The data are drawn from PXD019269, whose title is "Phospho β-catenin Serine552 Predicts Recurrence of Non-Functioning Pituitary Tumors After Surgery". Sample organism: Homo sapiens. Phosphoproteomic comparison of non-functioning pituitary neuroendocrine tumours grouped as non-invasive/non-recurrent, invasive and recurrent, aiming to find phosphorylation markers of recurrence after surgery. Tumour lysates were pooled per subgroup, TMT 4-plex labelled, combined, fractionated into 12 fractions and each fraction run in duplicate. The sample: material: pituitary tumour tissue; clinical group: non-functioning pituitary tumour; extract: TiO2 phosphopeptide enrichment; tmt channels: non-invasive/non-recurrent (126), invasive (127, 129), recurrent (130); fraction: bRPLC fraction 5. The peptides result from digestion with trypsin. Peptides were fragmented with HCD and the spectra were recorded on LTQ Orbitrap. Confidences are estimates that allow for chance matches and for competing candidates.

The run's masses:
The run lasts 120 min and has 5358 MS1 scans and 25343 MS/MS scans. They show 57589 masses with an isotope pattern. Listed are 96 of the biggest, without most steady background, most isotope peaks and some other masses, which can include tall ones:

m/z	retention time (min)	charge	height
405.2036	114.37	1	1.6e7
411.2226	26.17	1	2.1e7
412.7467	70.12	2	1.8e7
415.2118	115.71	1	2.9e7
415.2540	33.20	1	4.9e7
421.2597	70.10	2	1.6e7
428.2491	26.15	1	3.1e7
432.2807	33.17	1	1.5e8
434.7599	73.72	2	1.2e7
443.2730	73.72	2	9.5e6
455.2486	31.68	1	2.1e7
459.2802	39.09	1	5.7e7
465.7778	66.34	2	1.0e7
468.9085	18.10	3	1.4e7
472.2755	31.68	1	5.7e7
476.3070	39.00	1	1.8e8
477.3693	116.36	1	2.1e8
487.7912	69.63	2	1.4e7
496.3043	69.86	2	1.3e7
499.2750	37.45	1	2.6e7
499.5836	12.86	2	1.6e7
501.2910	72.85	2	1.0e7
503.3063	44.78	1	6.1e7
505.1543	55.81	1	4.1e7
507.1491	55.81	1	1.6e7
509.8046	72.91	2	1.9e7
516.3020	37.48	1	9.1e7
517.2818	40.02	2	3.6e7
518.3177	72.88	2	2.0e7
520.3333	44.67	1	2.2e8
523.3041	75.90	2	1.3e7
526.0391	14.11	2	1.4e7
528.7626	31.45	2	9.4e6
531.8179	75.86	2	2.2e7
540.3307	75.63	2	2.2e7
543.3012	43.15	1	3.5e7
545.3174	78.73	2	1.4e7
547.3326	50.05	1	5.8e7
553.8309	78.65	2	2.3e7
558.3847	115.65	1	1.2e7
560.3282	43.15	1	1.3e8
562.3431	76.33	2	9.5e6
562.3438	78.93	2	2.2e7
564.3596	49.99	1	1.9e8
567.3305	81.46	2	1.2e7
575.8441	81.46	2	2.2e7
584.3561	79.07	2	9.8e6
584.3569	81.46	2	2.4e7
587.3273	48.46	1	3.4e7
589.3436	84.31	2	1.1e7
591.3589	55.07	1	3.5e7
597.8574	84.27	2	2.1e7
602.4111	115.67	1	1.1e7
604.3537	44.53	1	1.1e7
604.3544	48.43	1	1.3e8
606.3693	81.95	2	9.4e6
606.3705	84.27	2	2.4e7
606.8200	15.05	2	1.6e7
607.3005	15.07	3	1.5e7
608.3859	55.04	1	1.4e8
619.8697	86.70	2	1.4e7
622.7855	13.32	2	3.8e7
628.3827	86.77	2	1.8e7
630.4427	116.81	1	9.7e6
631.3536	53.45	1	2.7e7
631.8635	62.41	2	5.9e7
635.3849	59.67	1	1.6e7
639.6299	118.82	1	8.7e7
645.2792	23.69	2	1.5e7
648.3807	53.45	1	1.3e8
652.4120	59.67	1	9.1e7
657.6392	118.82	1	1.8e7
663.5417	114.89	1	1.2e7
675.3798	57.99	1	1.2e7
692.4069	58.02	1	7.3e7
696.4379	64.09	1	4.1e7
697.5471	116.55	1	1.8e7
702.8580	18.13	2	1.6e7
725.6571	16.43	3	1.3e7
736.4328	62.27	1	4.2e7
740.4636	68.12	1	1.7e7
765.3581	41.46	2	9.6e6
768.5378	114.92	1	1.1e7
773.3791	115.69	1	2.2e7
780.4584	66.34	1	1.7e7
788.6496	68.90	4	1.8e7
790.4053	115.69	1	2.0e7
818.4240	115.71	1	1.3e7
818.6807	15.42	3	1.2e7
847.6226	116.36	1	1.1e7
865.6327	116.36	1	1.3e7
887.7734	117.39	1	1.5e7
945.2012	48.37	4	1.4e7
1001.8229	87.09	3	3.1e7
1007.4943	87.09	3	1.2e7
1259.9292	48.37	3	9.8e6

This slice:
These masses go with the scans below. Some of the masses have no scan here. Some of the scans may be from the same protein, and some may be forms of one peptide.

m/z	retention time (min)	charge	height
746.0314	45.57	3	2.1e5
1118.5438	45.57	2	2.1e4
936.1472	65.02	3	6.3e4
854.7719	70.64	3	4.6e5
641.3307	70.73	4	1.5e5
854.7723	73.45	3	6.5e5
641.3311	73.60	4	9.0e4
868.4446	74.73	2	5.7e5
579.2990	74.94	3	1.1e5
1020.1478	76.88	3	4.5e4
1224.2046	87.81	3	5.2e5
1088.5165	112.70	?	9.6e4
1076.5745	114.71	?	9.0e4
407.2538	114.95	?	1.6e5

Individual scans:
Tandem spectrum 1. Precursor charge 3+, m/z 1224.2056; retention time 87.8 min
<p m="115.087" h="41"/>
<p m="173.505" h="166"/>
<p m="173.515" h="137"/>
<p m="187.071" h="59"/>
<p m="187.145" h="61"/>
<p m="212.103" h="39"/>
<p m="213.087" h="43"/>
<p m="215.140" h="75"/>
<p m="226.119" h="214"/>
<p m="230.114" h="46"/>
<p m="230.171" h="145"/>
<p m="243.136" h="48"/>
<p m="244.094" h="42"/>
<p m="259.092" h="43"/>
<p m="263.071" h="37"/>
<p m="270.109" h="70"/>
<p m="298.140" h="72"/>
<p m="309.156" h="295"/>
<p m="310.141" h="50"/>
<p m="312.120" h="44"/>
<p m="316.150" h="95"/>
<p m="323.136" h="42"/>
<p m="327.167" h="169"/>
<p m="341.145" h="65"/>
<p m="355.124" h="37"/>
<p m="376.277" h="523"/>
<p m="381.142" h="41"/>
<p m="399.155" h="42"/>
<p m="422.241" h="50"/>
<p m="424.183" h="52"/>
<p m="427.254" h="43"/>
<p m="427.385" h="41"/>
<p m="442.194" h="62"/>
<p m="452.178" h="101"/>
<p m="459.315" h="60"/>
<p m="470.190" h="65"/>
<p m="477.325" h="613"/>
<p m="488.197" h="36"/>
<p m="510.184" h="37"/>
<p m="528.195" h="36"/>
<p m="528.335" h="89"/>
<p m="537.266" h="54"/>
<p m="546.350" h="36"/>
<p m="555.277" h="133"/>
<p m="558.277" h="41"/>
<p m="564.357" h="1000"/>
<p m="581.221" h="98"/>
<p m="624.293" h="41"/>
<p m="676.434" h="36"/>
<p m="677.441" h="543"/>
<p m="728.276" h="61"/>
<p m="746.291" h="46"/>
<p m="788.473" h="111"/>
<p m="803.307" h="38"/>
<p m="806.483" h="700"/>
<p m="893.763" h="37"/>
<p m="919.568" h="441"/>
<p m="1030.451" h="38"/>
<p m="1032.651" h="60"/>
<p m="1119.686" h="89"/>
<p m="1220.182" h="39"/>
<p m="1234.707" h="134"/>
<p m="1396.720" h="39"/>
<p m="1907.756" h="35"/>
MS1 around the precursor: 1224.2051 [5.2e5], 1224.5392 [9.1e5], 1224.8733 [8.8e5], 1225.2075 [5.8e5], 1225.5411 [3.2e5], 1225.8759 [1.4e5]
Peak annotations: y(3) at 564.357, y(5) at 806.483, y(2) at 477.325, y(4) at 677.441, y(1) at 376.277, y(6) at 919.568, PQT-18 internal at 309.156, PQ internal at 226.119, PQT internal at 327.167, cleaved tag at 230.171, y(9) at 1234.707, PQTID internal at 555.277, y(5)-18 at 788.473, IDS internal at 316.150, y(8) at 1119.686, TI internal at 215.140, IDS-18 internal at 298.140, b(5)-18 at 470.190, DPQ internal at 341.145, DPQT internal at 442.194, TI-28 internal at 187.145, b(7)-18 at 728.276, y(2)-18 at 459.315, y(7) at 1032.651, EG internal at 187.071, IE internal at 243.136, b(7) at 746.291, QT internal at 230.114, b(3)-18 at 312.120, DP internal at 213.087, EE internal at 259.092, EGG internal at 244.094, QT-18 internal at 212.103, b(8) at 803.307, M[+15.9949]D internal at 263.071, b(5) at 488.197, y(3)-18 at 546.350
Sequence: EAEGTEEGGEEEDDEEM[+15.9949]DPQTIDSLIELSTK[+229.1629] (prob. 75%); or EAEGTEEGGEEEDDEEMDP[+15.9949]QTIDSLIELSTK[+229.1629] (prob. 15%)
The fragments leave the site open.

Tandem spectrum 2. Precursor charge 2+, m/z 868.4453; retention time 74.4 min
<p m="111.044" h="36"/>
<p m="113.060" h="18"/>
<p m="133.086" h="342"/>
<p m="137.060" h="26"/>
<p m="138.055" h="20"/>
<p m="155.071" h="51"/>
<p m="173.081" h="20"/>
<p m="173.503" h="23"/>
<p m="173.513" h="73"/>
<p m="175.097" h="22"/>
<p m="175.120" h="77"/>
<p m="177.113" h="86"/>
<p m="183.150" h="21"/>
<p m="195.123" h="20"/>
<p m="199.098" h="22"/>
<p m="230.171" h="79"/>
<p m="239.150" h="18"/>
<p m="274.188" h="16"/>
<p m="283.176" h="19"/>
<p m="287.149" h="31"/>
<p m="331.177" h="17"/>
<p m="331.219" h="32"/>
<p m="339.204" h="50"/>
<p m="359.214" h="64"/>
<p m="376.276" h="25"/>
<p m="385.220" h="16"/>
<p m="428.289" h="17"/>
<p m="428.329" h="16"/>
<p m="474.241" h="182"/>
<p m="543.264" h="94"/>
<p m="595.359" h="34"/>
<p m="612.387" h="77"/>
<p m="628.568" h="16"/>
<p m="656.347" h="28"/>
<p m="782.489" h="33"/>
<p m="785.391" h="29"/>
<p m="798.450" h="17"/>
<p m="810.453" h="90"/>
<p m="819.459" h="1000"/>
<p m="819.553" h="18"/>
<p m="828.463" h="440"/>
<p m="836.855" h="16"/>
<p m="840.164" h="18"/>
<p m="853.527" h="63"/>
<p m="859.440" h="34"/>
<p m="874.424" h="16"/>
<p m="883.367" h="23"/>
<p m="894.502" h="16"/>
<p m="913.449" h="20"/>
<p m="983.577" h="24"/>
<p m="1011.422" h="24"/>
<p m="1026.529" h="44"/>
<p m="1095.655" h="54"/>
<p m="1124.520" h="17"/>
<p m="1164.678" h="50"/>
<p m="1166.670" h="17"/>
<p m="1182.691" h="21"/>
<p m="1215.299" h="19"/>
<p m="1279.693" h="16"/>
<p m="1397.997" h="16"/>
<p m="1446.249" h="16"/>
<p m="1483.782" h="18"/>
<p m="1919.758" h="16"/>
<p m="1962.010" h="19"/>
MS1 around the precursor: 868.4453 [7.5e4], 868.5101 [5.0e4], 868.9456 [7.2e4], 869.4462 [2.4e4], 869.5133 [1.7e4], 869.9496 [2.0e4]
Peak annotations: precursor-98^2 at 819.459, b(2) at 474.241, b(3)-98 at 543.264, cleaved tag at 230.171, y(1) at 175.120, y(5) at 612.387, b(1) at 359.214, y(8) at 853.527, y(10) at 1095.655, PLQ internal at 339.204, y(11)-98 at 1164.678, b(8)-98 at 1026.529, precursor-18^2 at 859.440, y(5)-17 at 595.359, y(7) at 782.489, a(1) at 331.219, b(5)-98 at 785.391, b(4)-98 at 656.347, b(7) at 1011.422, b(5) at 883.367, b(7)-98 at 913.449, b(8) at 1124.520, y(2) at 274.188, y(3)-17 at 385.220, y(12)-98 at 1279.693
Sequence: [+229.1629]-EDS[+79.9663]LEAGLPLQVR (prob. 99%)

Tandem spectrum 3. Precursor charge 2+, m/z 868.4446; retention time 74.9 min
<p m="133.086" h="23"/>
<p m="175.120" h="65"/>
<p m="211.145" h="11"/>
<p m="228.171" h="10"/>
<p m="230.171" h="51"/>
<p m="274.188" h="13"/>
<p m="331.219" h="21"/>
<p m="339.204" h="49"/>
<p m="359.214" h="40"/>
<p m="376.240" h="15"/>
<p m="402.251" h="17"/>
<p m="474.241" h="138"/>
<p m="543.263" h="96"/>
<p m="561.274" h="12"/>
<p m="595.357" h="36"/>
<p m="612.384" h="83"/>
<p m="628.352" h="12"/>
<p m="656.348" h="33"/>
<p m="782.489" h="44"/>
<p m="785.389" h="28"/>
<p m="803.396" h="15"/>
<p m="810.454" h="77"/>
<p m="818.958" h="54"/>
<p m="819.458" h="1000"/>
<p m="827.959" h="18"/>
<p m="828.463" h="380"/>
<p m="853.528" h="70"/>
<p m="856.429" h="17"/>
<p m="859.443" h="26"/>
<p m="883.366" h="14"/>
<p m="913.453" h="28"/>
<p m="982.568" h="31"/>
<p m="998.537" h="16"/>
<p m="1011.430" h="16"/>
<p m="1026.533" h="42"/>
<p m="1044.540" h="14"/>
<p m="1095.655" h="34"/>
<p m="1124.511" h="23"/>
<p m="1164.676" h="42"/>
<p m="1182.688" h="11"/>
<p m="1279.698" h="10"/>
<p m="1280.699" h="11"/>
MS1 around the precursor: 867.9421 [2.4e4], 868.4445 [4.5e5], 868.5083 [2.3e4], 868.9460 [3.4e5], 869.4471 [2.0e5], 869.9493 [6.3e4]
Same precursor as scan 2. Shared peaks include scan 2's b(7), b(8), y(1), y(2), y(5), y(7), y(8) and y(10).
Peak annotations: precursor-98^2 at 819.458, b(2) at 474.241, b(3)-98 at 543.263, y(5) at 612.384, y(8) at 853.528, y(1) at 175.120, cleaved tag at 230.171, PLQ internal at 339.204, y(7) at 782.489, b(8)-98 at 1026.533, y(11)-98 at 1164.676, b(1) at 359.214, y(5)-17 at 595.357, y(10) at 1095.655, b(4)-98 at 656.348, y(9) at 982.568, b(7)-98 at 913.453, b(5)-98 at 785.389, precursor-18^2 at 859.443, b(8) at 1124.511, a(1) at 331.219, b(6)-98 at 856.429, y(3) at 402.251, b(7) at 1011.430, b(5) at 883.366, y(2) at 274.188, y(12)-98 iso1 at 1280.699, LP internal at 211.145, y(12)-98 at 1279.698
Sequence: [+229.1629]-EDS[+79.9663]LEAGLPLQVR (prob. 99%)

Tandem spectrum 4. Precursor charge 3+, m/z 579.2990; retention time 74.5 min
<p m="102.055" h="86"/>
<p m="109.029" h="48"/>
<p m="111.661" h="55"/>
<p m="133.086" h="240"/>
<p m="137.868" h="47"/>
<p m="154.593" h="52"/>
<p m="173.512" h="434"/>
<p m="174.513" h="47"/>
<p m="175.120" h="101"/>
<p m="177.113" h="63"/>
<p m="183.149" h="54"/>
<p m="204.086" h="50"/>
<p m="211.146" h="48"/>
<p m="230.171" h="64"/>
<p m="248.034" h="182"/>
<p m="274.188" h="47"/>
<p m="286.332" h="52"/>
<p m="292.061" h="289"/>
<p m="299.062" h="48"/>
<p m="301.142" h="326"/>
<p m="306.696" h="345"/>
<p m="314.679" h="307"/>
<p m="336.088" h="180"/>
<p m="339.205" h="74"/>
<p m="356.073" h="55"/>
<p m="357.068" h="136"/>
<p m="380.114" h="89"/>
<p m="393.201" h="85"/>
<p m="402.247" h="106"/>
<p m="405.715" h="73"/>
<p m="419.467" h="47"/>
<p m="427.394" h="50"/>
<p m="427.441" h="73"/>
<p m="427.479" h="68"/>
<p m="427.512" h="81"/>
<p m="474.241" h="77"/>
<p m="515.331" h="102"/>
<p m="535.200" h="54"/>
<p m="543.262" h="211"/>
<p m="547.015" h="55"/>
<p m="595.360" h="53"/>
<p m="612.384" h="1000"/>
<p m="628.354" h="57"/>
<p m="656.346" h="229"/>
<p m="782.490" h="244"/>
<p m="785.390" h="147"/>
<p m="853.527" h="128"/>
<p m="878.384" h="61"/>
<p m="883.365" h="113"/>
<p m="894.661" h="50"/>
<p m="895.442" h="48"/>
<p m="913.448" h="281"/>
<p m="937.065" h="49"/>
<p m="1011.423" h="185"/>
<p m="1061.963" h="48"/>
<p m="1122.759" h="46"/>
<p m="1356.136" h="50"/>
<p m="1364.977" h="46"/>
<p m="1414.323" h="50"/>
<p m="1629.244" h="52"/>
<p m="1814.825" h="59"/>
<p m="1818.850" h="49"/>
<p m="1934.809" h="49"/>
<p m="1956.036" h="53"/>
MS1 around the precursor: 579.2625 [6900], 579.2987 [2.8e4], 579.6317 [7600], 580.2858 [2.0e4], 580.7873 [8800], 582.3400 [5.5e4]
The same neutral mass as scan 3, at another charge and at about the same time. Shared peaks include that scan's b(5), b(7), y(1), y(2), y(3), y(5), y(7) and y(8).
Peak annotations: y(5) at 612.384, y(5)^2 at 306.696, b(7)-98 at 913.448, y(7) at 782.490, b(4)-98 at 656.346, b(3)-98 at 543.262, b(7) at 1011.423, b(5)-98 at 785.390, y(8) at 853.527, b(5) at 883.365, y(3) at 402.247, y(4) at 515.331, y(1) at 175.120, imm(E) at 102.055, b(2) at 474.241, PLQ internal at 339.205, cleaved tag at 230.171, LP-28 internal at 183.149, y(5)-17 at 595.360, LP internal at 211.146, y(2) at 274.188
Sequence: [+229.1629]-EDS[+79.9663]LEAGLPLQVR (prob. 99%)

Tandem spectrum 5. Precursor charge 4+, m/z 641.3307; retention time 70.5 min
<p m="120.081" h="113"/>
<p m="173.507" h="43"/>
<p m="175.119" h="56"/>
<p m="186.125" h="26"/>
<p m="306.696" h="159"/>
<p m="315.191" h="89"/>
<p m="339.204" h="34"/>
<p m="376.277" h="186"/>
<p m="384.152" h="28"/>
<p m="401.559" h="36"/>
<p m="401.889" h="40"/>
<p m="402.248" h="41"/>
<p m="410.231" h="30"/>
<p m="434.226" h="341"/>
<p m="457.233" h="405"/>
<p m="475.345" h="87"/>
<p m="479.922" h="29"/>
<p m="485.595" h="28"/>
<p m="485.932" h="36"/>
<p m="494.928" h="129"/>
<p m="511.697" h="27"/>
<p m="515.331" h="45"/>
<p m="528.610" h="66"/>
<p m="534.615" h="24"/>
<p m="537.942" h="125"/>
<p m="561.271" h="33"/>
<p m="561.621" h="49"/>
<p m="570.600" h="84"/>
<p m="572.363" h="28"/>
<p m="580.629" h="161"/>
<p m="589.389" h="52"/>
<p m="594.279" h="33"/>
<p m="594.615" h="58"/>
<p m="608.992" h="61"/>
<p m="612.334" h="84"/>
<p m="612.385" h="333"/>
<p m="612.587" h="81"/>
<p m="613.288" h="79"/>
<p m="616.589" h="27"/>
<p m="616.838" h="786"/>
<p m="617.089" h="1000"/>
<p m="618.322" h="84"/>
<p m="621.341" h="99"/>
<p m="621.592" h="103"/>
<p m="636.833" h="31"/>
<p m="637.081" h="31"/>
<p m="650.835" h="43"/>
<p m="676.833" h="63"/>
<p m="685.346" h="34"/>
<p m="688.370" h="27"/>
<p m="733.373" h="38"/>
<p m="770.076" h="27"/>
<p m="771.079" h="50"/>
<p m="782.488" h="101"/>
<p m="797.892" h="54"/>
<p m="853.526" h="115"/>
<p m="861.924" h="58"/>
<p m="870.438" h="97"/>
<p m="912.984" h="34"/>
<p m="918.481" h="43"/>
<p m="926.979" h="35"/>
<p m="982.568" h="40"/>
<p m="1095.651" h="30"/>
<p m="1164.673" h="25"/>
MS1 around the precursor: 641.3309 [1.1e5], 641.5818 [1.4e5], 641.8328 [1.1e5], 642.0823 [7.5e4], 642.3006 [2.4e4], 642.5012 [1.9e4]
Against scan 2, the neutral mass is about 826.42 Da heavier. Shared peaks include scan 2's y(1), y(5), y(7), y(8) and y(10).
Peak annotations: precursor-98^4 iso1 at 617.089, precursor-98^4 at 616.838, b(9)^3 at 434.226, y(5) at 612.385, y(5)^2 at 306.696, y(8) at 853.526, y(7) at 782.488, b(14)-98^2 at 870.438, b(3)^2 at 315.191, b(12)^3 at 570.600, b(14)^3 at 613.288, b(13)^3 iso1 at 594.615, y(1) at 175.119, y(4) at 515.331, y(17)-98^2 at 918.481, b(9)^2 at 650.835, y(3) at 402.248, y(9) at 982.568, b(15)-98^2 at 926.979, b(10)-98^2 at 685.346, PLQ internal at 339.204, b(13)^3 at 594.279, precursor-18^4 at 636.833, precursor-17^4 at 637.081, y(10) at 1095.651, y(11)-98 at 1164.673
Sequence: [+229.1629]-GWRPSSREDS[+79.9663]LEAGLPLQVR (prob. 95%)

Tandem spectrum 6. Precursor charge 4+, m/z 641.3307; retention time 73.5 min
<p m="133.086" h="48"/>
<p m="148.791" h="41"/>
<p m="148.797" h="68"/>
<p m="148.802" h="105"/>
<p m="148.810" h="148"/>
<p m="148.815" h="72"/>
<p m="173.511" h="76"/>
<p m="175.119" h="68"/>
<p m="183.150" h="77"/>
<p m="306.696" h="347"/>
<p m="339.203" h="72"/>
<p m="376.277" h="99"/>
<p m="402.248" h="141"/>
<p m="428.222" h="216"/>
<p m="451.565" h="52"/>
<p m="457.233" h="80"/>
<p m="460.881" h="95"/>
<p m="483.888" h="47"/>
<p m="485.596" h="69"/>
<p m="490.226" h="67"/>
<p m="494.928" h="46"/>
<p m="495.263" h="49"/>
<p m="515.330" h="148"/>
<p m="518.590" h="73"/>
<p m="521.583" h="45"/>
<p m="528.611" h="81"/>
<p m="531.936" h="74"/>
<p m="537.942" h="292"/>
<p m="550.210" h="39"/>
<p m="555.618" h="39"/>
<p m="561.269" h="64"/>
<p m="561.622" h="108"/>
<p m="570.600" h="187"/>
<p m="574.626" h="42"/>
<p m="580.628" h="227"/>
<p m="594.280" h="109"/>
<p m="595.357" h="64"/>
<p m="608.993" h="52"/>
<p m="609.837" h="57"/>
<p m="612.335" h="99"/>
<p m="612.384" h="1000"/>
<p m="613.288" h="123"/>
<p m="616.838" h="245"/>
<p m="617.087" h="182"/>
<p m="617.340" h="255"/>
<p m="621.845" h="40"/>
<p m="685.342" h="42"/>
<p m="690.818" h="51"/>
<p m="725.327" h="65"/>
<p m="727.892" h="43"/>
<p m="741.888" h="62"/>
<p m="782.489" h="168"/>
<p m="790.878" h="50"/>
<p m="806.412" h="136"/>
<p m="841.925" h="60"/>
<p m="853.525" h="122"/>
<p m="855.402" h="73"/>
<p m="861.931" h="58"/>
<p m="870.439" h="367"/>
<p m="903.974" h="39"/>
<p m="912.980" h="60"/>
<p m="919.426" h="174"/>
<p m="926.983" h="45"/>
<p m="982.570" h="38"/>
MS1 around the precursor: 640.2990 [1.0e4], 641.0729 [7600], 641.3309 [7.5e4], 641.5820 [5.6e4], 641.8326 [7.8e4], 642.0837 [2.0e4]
Same precursor as scan 5, but 3 min later. A modification may sit on another residue here, which would move the fragments between the two sites. Recurring here: that scan's y(1), y(3), y(4), y(5), y(5)^2, y(7), y(8) and y(9).
Peak annotations: y(5) at 612.384, b(14)-98^2 at 870.439, y(5)^2 at 306.696, precursor-98^4 iso2 at 617.340, precursor-98^4 at 616.838, b(12)^3 at 570.600, precursor-98^4 iso1 at 617.087, b(14)^2 at 919.426, y(7) at 782.489, y(4) at 515.330, y(3) at 402.248, b(12)-98^2 at 806.412, b(14)^3 at 613.288, y(8) at 853.525, b(13)^3 at 594.280, b(9)^3 at 460.881, b(12)^2 at 855.402, PLQ internal at 339.203, y(1) at 175.119, b(10)-18^2 at 725.327, y(5)-17 at 595.357, b(11)-98^2 at 741.888, b(13)-98^2 at 841.925, b(9)^2 at 690.818, b(11)^2 at 790.878, b(15)-98^2 at 926.983, b(10)-98^2 at 685.342, y(9) at 982.570
Sequence: [+229.1629]-GWRPSS[+79.9663]REDSLEAGLPLQVR (prob. 50%); or [+229.1629]-GWRPS[+79.9663]SREDSLEAGLPLQVR (prob. 45%)
The fragments leave the site open.

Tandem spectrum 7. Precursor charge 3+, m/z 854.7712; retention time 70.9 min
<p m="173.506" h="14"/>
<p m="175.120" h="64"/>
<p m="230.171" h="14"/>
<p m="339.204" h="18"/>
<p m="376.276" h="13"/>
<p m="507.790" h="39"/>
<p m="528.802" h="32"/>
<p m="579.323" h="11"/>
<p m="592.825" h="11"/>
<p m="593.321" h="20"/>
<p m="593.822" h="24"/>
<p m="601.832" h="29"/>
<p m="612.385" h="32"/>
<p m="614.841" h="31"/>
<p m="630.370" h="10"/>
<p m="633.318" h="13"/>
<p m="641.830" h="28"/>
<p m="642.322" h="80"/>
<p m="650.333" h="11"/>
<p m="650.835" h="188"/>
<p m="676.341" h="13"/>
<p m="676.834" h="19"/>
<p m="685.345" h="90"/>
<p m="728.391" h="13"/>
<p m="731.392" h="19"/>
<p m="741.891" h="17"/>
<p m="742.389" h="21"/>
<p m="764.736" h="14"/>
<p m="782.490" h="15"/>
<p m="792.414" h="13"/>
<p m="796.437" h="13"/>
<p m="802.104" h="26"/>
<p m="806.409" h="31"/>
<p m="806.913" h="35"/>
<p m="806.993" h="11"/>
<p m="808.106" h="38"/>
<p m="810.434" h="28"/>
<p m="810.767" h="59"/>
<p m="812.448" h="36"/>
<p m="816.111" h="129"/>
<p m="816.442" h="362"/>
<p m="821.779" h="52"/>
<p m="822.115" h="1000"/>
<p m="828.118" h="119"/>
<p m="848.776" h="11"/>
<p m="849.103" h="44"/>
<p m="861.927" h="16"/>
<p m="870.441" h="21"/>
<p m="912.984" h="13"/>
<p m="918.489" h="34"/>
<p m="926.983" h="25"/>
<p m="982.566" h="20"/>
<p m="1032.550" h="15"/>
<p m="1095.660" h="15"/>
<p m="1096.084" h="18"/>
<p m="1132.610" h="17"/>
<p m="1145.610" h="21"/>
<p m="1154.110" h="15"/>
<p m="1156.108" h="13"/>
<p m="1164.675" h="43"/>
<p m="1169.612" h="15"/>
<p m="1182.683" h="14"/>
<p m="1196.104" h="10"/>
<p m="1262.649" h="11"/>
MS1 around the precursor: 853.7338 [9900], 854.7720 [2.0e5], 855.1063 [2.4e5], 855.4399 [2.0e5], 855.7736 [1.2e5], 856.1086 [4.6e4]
Same neutral mass as scan 5, at another charge and at about the same time. Recurring here: that scan's b(9)^2, y(1), y(5), y(7), y(9) and y(10).
Peak annotations: precursor-98^3 at 822.115, b(9)^2 at 650.835, b(10)-98^2 at 685.345, b(9)-17^2 at 642.322, y(1) at 175.120, precursor-17^3 at 849.103, y(11)-98 at 1164.675, b(12)-98^2 iso1 at 806.913, y(17)-98^2 at 918.489, b(7)^2 at 528.802, y(5) at 612.385, b(12)-98^2 at 806.409, b(9)-18^2 at 641.830, b(15)-98^2 at 926.983, b(8)^2 iso1 at 593.822, b(14)-98^2 at 870.441, b(11)-98^2 iso1 at 742.389, b(19)-98^2 at 1145.610, y(9) at 982.566, b(8)^2 at 593.321, PLQ internal at 339.204, b(18)-98^2 at 1096.084, b(11)-98^2 at 741.891, y(10) at 1095.660, y(7) at 782.490, cleaved tag at 230.171, b(5)-17 at 796.437, y(11) at 1262.649, precursor-18^3 at 848.776
Sequence: [+229.1629]-GWRPSSREDS[+79.9663]LEAGLPLQVR (prob. 99%)

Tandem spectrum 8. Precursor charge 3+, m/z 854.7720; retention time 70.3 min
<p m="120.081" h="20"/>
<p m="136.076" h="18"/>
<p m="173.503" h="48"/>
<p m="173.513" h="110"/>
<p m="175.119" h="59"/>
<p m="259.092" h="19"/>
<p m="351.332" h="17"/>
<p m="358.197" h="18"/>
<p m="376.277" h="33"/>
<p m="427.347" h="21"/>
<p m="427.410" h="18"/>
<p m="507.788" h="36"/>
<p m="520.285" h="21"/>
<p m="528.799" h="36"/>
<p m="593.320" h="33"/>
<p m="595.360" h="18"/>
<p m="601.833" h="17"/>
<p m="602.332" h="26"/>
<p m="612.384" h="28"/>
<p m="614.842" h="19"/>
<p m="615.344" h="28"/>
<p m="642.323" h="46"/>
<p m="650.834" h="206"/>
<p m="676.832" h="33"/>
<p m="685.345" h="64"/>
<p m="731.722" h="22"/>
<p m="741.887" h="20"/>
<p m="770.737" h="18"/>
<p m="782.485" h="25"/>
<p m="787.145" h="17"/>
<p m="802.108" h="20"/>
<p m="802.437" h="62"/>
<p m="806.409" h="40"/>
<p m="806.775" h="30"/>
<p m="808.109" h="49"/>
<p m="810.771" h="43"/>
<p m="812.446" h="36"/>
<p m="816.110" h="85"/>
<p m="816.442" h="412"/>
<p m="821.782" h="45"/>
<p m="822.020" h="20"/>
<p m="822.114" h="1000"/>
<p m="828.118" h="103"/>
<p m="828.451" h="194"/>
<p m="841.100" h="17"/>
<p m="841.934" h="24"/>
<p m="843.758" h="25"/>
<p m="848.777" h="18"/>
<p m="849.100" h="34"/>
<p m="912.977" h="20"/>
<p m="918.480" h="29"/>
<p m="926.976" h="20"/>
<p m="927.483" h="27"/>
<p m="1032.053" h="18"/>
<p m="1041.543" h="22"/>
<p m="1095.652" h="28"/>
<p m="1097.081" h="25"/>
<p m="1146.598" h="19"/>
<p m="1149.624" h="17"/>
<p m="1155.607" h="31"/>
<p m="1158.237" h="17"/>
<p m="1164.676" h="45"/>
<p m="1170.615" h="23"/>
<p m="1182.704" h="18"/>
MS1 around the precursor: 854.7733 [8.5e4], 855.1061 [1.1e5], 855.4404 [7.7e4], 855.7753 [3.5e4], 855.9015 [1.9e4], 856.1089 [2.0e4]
The same neutral mass as scan 5, at another charge and at about the same time. The peaks in common include scan 5's b(9)^2, y(1), y(5), y(7) and y(10).
Peak annotations: precursor-98^3 at 822.114, b(9)^2 at 650.834, b(10)-98^2 at 685.345, y(1) at 175.119, b(9)-17^2 at 642.323, y(11)-98 at 1164.676, b(12)-98^2 at 806.409, b(7)^2 at 528.799, precursor-17^3 at 849.100, b(8)^2 at 593.320, y(17)-98^2 at 918.480, y(5) at 612.384, y(10) at 1095.652, b(15)-98^2 iso1 at 927.483, y(7) at 782.485, b(13)-98^2 at 841.934, b(7)-17^2 at 520.285, b(11)-98^2 at 741.887, b(15)-98^2 at 926.976, y(5)-17 at 595.360, b(17)-98^2 at 1032.053, precursor-18^3 at 848.777
Sequence: [+229.1629]-GWRPSSREDS[+79.9663]LEAGLPLQVR (prob. 99%)

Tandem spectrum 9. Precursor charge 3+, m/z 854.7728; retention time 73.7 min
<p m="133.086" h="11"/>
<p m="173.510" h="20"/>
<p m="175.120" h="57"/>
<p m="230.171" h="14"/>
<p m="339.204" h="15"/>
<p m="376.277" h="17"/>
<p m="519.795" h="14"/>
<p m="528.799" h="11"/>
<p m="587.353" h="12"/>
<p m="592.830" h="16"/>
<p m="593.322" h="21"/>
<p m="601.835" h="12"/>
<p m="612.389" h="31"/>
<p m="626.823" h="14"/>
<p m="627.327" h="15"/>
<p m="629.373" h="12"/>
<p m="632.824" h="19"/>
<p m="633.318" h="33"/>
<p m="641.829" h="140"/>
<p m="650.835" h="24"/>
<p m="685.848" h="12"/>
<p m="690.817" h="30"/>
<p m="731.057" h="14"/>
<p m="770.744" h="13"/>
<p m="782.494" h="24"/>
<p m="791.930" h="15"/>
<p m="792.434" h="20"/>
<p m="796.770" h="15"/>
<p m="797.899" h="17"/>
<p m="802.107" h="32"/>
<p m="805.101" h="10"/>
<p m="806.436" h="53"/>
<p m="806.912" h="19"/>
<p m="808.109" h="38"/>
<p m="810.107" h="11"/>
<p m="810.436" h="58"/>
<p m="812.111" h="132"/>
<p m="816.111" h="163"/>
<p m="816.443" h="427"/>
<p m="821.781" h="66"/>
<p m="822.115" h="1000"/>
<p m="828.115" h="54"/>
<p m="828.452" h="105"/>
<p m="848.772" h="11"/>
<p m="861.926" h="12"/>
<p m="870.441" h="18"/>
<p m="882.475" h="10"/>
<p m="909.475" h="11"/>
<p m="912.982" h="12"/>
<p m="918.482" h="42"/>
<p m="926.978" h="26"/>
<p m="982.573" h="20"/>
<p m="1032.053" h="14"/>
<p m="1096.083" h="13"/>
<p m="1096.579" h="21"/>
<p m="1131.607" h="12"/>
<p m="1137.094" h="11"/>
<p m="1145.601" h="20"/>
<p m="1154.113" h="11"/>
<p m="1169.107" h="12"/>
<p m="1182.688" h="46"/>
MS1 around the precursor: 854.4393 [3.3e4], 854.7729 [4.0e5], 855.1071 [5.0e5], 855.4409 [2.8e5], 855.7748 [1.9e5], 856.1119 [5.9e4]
Same precursor as scan 8, but 3 min later. A modification may sit on another residue here, which would move the fragments between the two sites. Shared peaks include that scan's y(1), y(5) and y(7).
Peak annotations: precursor-98^3 at 822.115, b(9)-98^2 at 641.829, y(1) at 175.120, y(11) at 1182.688, y(17)-98^2 at 918.482, y(5) at 612.389, b(9)^2 at 690.817, b(15)-98^2 at 926.978, y(7) at 782.494, b(18)-98^2 iso1 at 1096.579, y(14)^2 iso1 at 792.434, b(19)-98^2 at 1145.601, y(9) at 982.573, b(14)-98^2 at 870.441, y(14)^2 at 791.930, PLQ internal at 339.204, cleaved tag at 230.171, b(7)-98^2 at 519.795, b(17)-98^2 at 1032.053, b(18)-98^2 at 1096.083, b(3) at 629.373, precursor-18^3 at 848.772, b(6)-98 at 882.475
Sequence: [+229.1629]-GWRPSS[+79.9663]REDSLEAGLPLQVR (prob. 55%); or [+229.1629]-GWRPS[+79.9663]SREDSLEAGLPLQVR (prob. 40%)
The fragments leave the site open.

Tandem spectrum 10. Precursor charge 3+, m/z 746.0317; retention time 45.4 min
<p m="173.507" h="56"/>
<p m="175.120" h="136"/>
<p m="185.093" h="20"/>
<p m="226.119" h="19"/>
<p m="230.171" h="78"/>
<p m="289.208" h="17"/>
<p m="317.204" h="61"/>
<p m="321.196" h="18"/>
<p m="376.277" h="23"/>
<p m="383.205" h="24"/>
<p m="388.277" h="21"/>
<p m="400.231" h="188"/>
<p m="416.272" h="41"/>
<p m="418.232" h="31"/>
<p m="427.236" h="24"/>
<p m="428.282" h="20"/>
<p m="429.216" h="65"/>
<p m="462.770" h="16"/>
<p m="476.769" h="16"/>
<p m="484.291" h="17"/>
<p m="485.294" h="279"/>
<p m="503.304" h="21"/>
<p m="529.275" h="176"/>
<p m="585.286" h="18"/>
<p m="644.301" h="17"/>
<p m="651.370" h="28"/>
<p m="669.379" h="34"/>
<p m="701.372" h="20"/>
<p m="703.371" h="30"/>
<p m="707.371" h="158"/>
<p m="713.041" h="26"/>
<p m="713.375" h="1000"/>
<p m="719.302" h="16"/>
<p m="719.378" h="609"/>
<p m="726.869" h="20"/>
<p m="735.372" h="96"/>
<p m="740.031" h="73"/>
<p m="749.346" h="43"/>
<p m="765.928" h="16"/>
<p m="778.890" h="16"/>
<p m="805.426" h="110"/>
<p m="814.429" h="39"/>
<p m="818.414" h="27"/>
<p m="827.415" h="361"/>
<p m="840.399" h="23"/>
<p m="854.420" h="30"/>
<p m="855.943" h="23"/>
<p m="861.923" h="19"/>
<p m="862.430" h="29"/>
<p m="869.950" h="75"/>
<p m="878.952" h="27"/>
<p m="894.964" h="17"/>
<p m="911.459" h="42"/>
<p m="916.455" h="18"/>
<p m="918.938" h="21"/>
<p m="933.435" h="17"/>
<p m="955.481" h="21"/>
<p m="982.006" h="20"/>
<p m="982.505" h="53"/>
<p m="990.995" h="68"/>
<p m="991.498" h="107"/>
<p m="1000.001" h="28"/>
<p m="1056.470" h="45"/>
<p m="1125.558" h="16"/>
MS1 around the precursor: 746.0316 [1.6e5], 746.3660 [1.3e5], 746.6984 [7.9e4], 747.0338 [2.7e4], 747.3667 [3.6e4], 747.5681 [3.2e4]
Peak annotations: precursor-98^3 at 713.375, y(15)^2 at 827.415, b(3)-98 at 485.294, y(3) at 400.231, y(4) at 529.275, y(1) at 175.120, b(14)-98^2 at 805.426, y(13)^2 at 735.372, cleaved tag at 230.171, b(15)-98^2 at 869.950, precursor-18^3 at 740.031, y(7)^2 at 429.216, b(1) at 317.204, b(17)-98^2 at 982.505, y(9)-17 at 1056.470, b(5)-18 at 749.346, y(17)-98^2 at 911.459, b(2) at 416.272, b(5)-98 at 669.379, b(14)^2 at 854.420, y(16)-98^2 iso1 at 862.430, y(15)-18^2 at 818.414, y(3)-17 at 383.205, y(7)-17 at 840.399, a(2) at 388.277, b(15)^2 at 918.938, PS internal at 185.093, PQ internal at 226.119, y(16)-98^2 at 861.923, y(10)-17^2 at 585.286, a(1) at 289.208, y(5) at 644.301, b(7)-18 at 933.435, y(14)^2 at 778.890
Sequence: [+229.1629]-SVS[+79.9663]PSPSVLSEGRDEPQR (prob. 95%)

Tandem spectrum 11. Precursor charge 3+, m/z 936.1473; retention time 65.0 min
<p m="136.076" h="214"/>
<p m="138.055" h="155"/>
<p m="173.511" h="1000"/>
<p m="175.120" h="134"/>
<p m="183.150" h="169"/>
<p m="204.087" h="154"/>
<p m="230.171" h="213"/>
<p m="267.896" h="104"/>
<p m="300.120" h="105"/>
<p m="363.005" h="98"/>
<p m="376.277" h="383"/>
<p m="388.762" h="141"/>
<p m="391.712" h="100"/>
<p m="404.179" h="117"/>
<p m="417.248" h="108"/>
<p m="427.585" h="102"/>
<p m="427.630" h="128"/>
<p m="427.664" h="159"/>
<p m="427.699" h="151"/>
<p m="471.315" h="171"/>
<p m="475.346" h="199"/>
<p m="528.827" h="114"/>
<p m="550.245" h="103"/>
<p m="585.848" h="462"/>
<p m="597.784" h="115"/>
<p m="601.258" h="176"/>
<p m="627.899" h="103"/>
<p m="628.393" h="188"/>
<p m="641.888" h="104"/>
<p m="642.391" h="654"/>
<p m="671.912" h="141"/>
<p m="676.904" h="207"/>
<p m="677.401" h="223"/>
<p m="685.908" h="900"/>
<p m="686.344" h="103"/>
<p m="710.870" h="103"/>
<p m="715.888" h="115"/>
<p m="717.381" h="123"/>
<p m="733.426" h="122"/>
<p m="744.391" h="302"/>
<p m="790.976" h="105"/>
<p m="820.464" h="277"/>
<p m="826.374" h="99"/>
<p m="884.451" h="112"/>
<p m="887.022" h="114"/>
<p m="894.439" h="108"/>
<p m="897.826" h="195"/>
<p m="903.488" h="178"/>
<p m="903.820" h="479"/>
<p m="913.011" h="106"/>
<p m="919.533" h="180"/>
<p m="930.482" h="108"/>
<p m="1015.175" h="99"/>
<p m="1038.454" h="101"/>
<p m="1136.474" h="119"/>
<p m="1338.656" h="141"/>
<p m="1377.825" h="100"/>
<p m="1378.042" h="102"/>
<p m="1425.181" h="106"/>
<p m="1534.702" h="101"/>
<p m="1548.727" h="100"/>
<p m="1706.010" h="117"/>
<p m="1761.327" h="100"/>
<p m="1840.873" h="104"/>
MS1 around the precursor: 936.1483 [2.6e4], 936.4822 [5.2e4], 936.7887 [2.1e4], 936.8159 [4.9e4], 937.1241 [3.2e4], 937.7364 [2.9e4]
Peak annotations: b(9)^2 at 685.908, b(8)^2 at 642.391, precursor-98^3 iso1 at 903.820, b(7)^2 at 585.848, y(6) at 744.391, b(9)-18^2 iso1 at 677.401, cleaved tag at 230.171, b(9)-18^2 at 676.904, precursor-98^3 at 903.488, y(12)-98 at 1338.656, y(1) at 175.120, b(6)^2 at 528.827, y(8)-98 at 884.451, precursor-17^3 at 930.482, y(3) at 417.248, b(13)^2 at 913.011, b(11)^2 at 790.976
Sequence: [+229.1629]-SK[+229.1629]TPPSNLSPIEDAS[+79.9663]PTEELR (prob. 90%)

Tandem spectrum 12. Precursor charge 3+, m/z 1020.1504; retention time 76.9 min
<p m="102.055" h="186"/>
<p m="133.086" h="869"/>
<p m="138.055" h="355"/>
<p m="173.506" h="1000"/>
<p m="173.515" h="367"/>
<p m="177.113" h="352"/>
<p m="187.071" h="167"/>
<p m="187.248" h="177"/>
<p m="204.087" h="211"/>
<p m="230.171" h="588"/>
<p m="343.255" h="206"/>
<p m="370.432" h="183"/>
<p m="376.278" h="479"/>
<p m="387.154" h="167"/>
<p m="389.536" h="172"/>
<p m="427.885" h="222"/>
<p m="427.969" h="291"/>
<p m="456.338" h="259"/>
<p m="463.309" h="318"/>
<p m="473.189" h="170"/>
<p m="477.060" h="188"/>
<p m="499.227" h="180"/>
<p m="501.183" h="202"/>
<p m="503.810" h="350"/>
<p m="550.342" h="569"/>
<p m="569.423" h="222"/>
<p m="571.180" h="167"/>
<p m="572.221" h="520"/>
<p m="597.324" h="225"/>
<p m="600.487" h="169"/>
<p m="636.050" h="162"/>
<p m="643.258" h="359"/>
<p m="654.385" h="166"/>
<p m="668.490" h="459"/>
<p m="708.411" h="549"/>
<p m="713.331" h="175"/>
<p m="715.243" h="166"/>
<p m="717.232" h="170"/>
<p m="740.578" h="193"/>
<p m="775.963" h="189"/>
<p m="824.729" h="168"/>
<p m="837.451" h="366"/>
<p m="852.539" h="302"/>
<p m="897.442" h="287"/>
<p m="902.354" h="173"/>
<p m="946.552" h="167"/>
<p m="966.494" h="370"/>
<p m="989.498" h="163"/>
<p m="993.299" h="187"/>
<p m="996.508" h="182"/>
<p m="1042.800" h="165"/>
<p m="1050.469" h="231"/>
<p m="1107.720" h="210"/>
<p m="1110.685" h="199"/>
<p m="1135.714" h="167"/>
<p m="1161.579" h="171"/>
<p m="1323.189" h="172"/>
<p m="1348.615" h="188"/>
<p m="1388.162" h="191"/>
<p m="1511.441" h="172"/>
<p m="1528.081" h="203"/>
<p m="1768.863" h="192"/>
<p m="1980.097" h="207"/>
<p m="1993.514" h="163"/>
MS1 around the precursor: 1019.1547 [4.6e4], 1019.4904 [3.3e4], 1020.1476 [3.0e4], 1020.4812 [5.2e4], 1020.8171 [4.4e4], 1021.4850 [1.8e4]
Peak annotations: cleaved tag at 230.171, y(3) at 550.342, y(5) at 708.411, y(1) at 376.278, b(4) at 668.490, y(7) at 966.494, y(6) at 837.451, y(2) at 463.309, b(6)-98 at 852.539, b(2) at 456.338, b(3) at 569.423, b(1) at 343.255, imm(E) at 102.055, QEE internal at 387.154
Sequence: [+229.1629]-ILLVDS[+79.9663]PGMGNADDEQQEEGTSSK[+229.1629] (prob. 90%)

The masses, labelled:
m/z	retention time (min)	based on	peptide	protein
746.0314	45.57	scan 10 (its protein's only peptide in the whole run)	[+229.1629]-SVS[+79.9663]PSPSVLSEGRDEPQR	CADPS2 (rests on one peptide)
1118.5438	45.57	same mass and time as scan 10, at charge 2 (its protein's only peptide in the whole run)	[+229.1629]-SVS[+79.9663]PSPSVLSEGRDEPQR	CADPS2 (rests on one peptide)
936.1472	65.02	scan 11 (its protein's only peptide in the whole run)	[+229.1629]-SK[+229.1629]TPPSNLSPIEDAS[+79.9663]PTEELR	BSN (rests on one peptide)
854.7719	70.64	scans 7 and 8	[+229.1629]-GWRPSSREDS[+79.9663]LEAGLPLQVR	CHGA
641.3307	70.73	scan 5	[+229.1629]-GWRPSSREDS[+79.9663]LEAGLPLQVR	CHGA
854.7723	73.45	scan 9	[+229.1629]-GWRPSS[+79.9663]REDSLEAGLPLQVR (site uncertain)	CHGA
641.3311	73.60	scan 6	[+229.1629]-GWRPSS[+79.9663]REDSLEAGLPLQVR (site uncertain)	CHGA
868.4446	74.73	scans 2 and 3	[+229.1629]-EDS[+79.9663]LEAGLPLQVR	CHGA
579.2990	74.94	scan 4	[+229.1629]-EDS[+79.9663]LEAGLPLQVR	CHGA
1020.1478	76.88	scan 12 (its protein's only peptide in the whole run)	[+229.1629]-ILLVDS[+79.9663]PGMGNADDEQQEEGTSSK[+229.1629]	GTF3C4 (rests on one peptide)
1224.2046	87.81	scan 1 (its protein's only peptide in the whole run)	EAEGTEEGGEEEDDEEM[+15.9949]DPQTIDSLIELSTK[+229.1629] (site uncertain)	VGF (rests on one peptide)
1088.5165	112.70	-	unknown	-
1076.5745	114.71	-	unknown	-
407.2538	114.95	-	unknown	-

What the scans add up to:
- Scans 2, 3, 4, 5, 6, 7, 8 and 9: 2 peptides of Chromogranin-A (CHGA, P10645). These scans cover residues 393-412 of its 457 residues.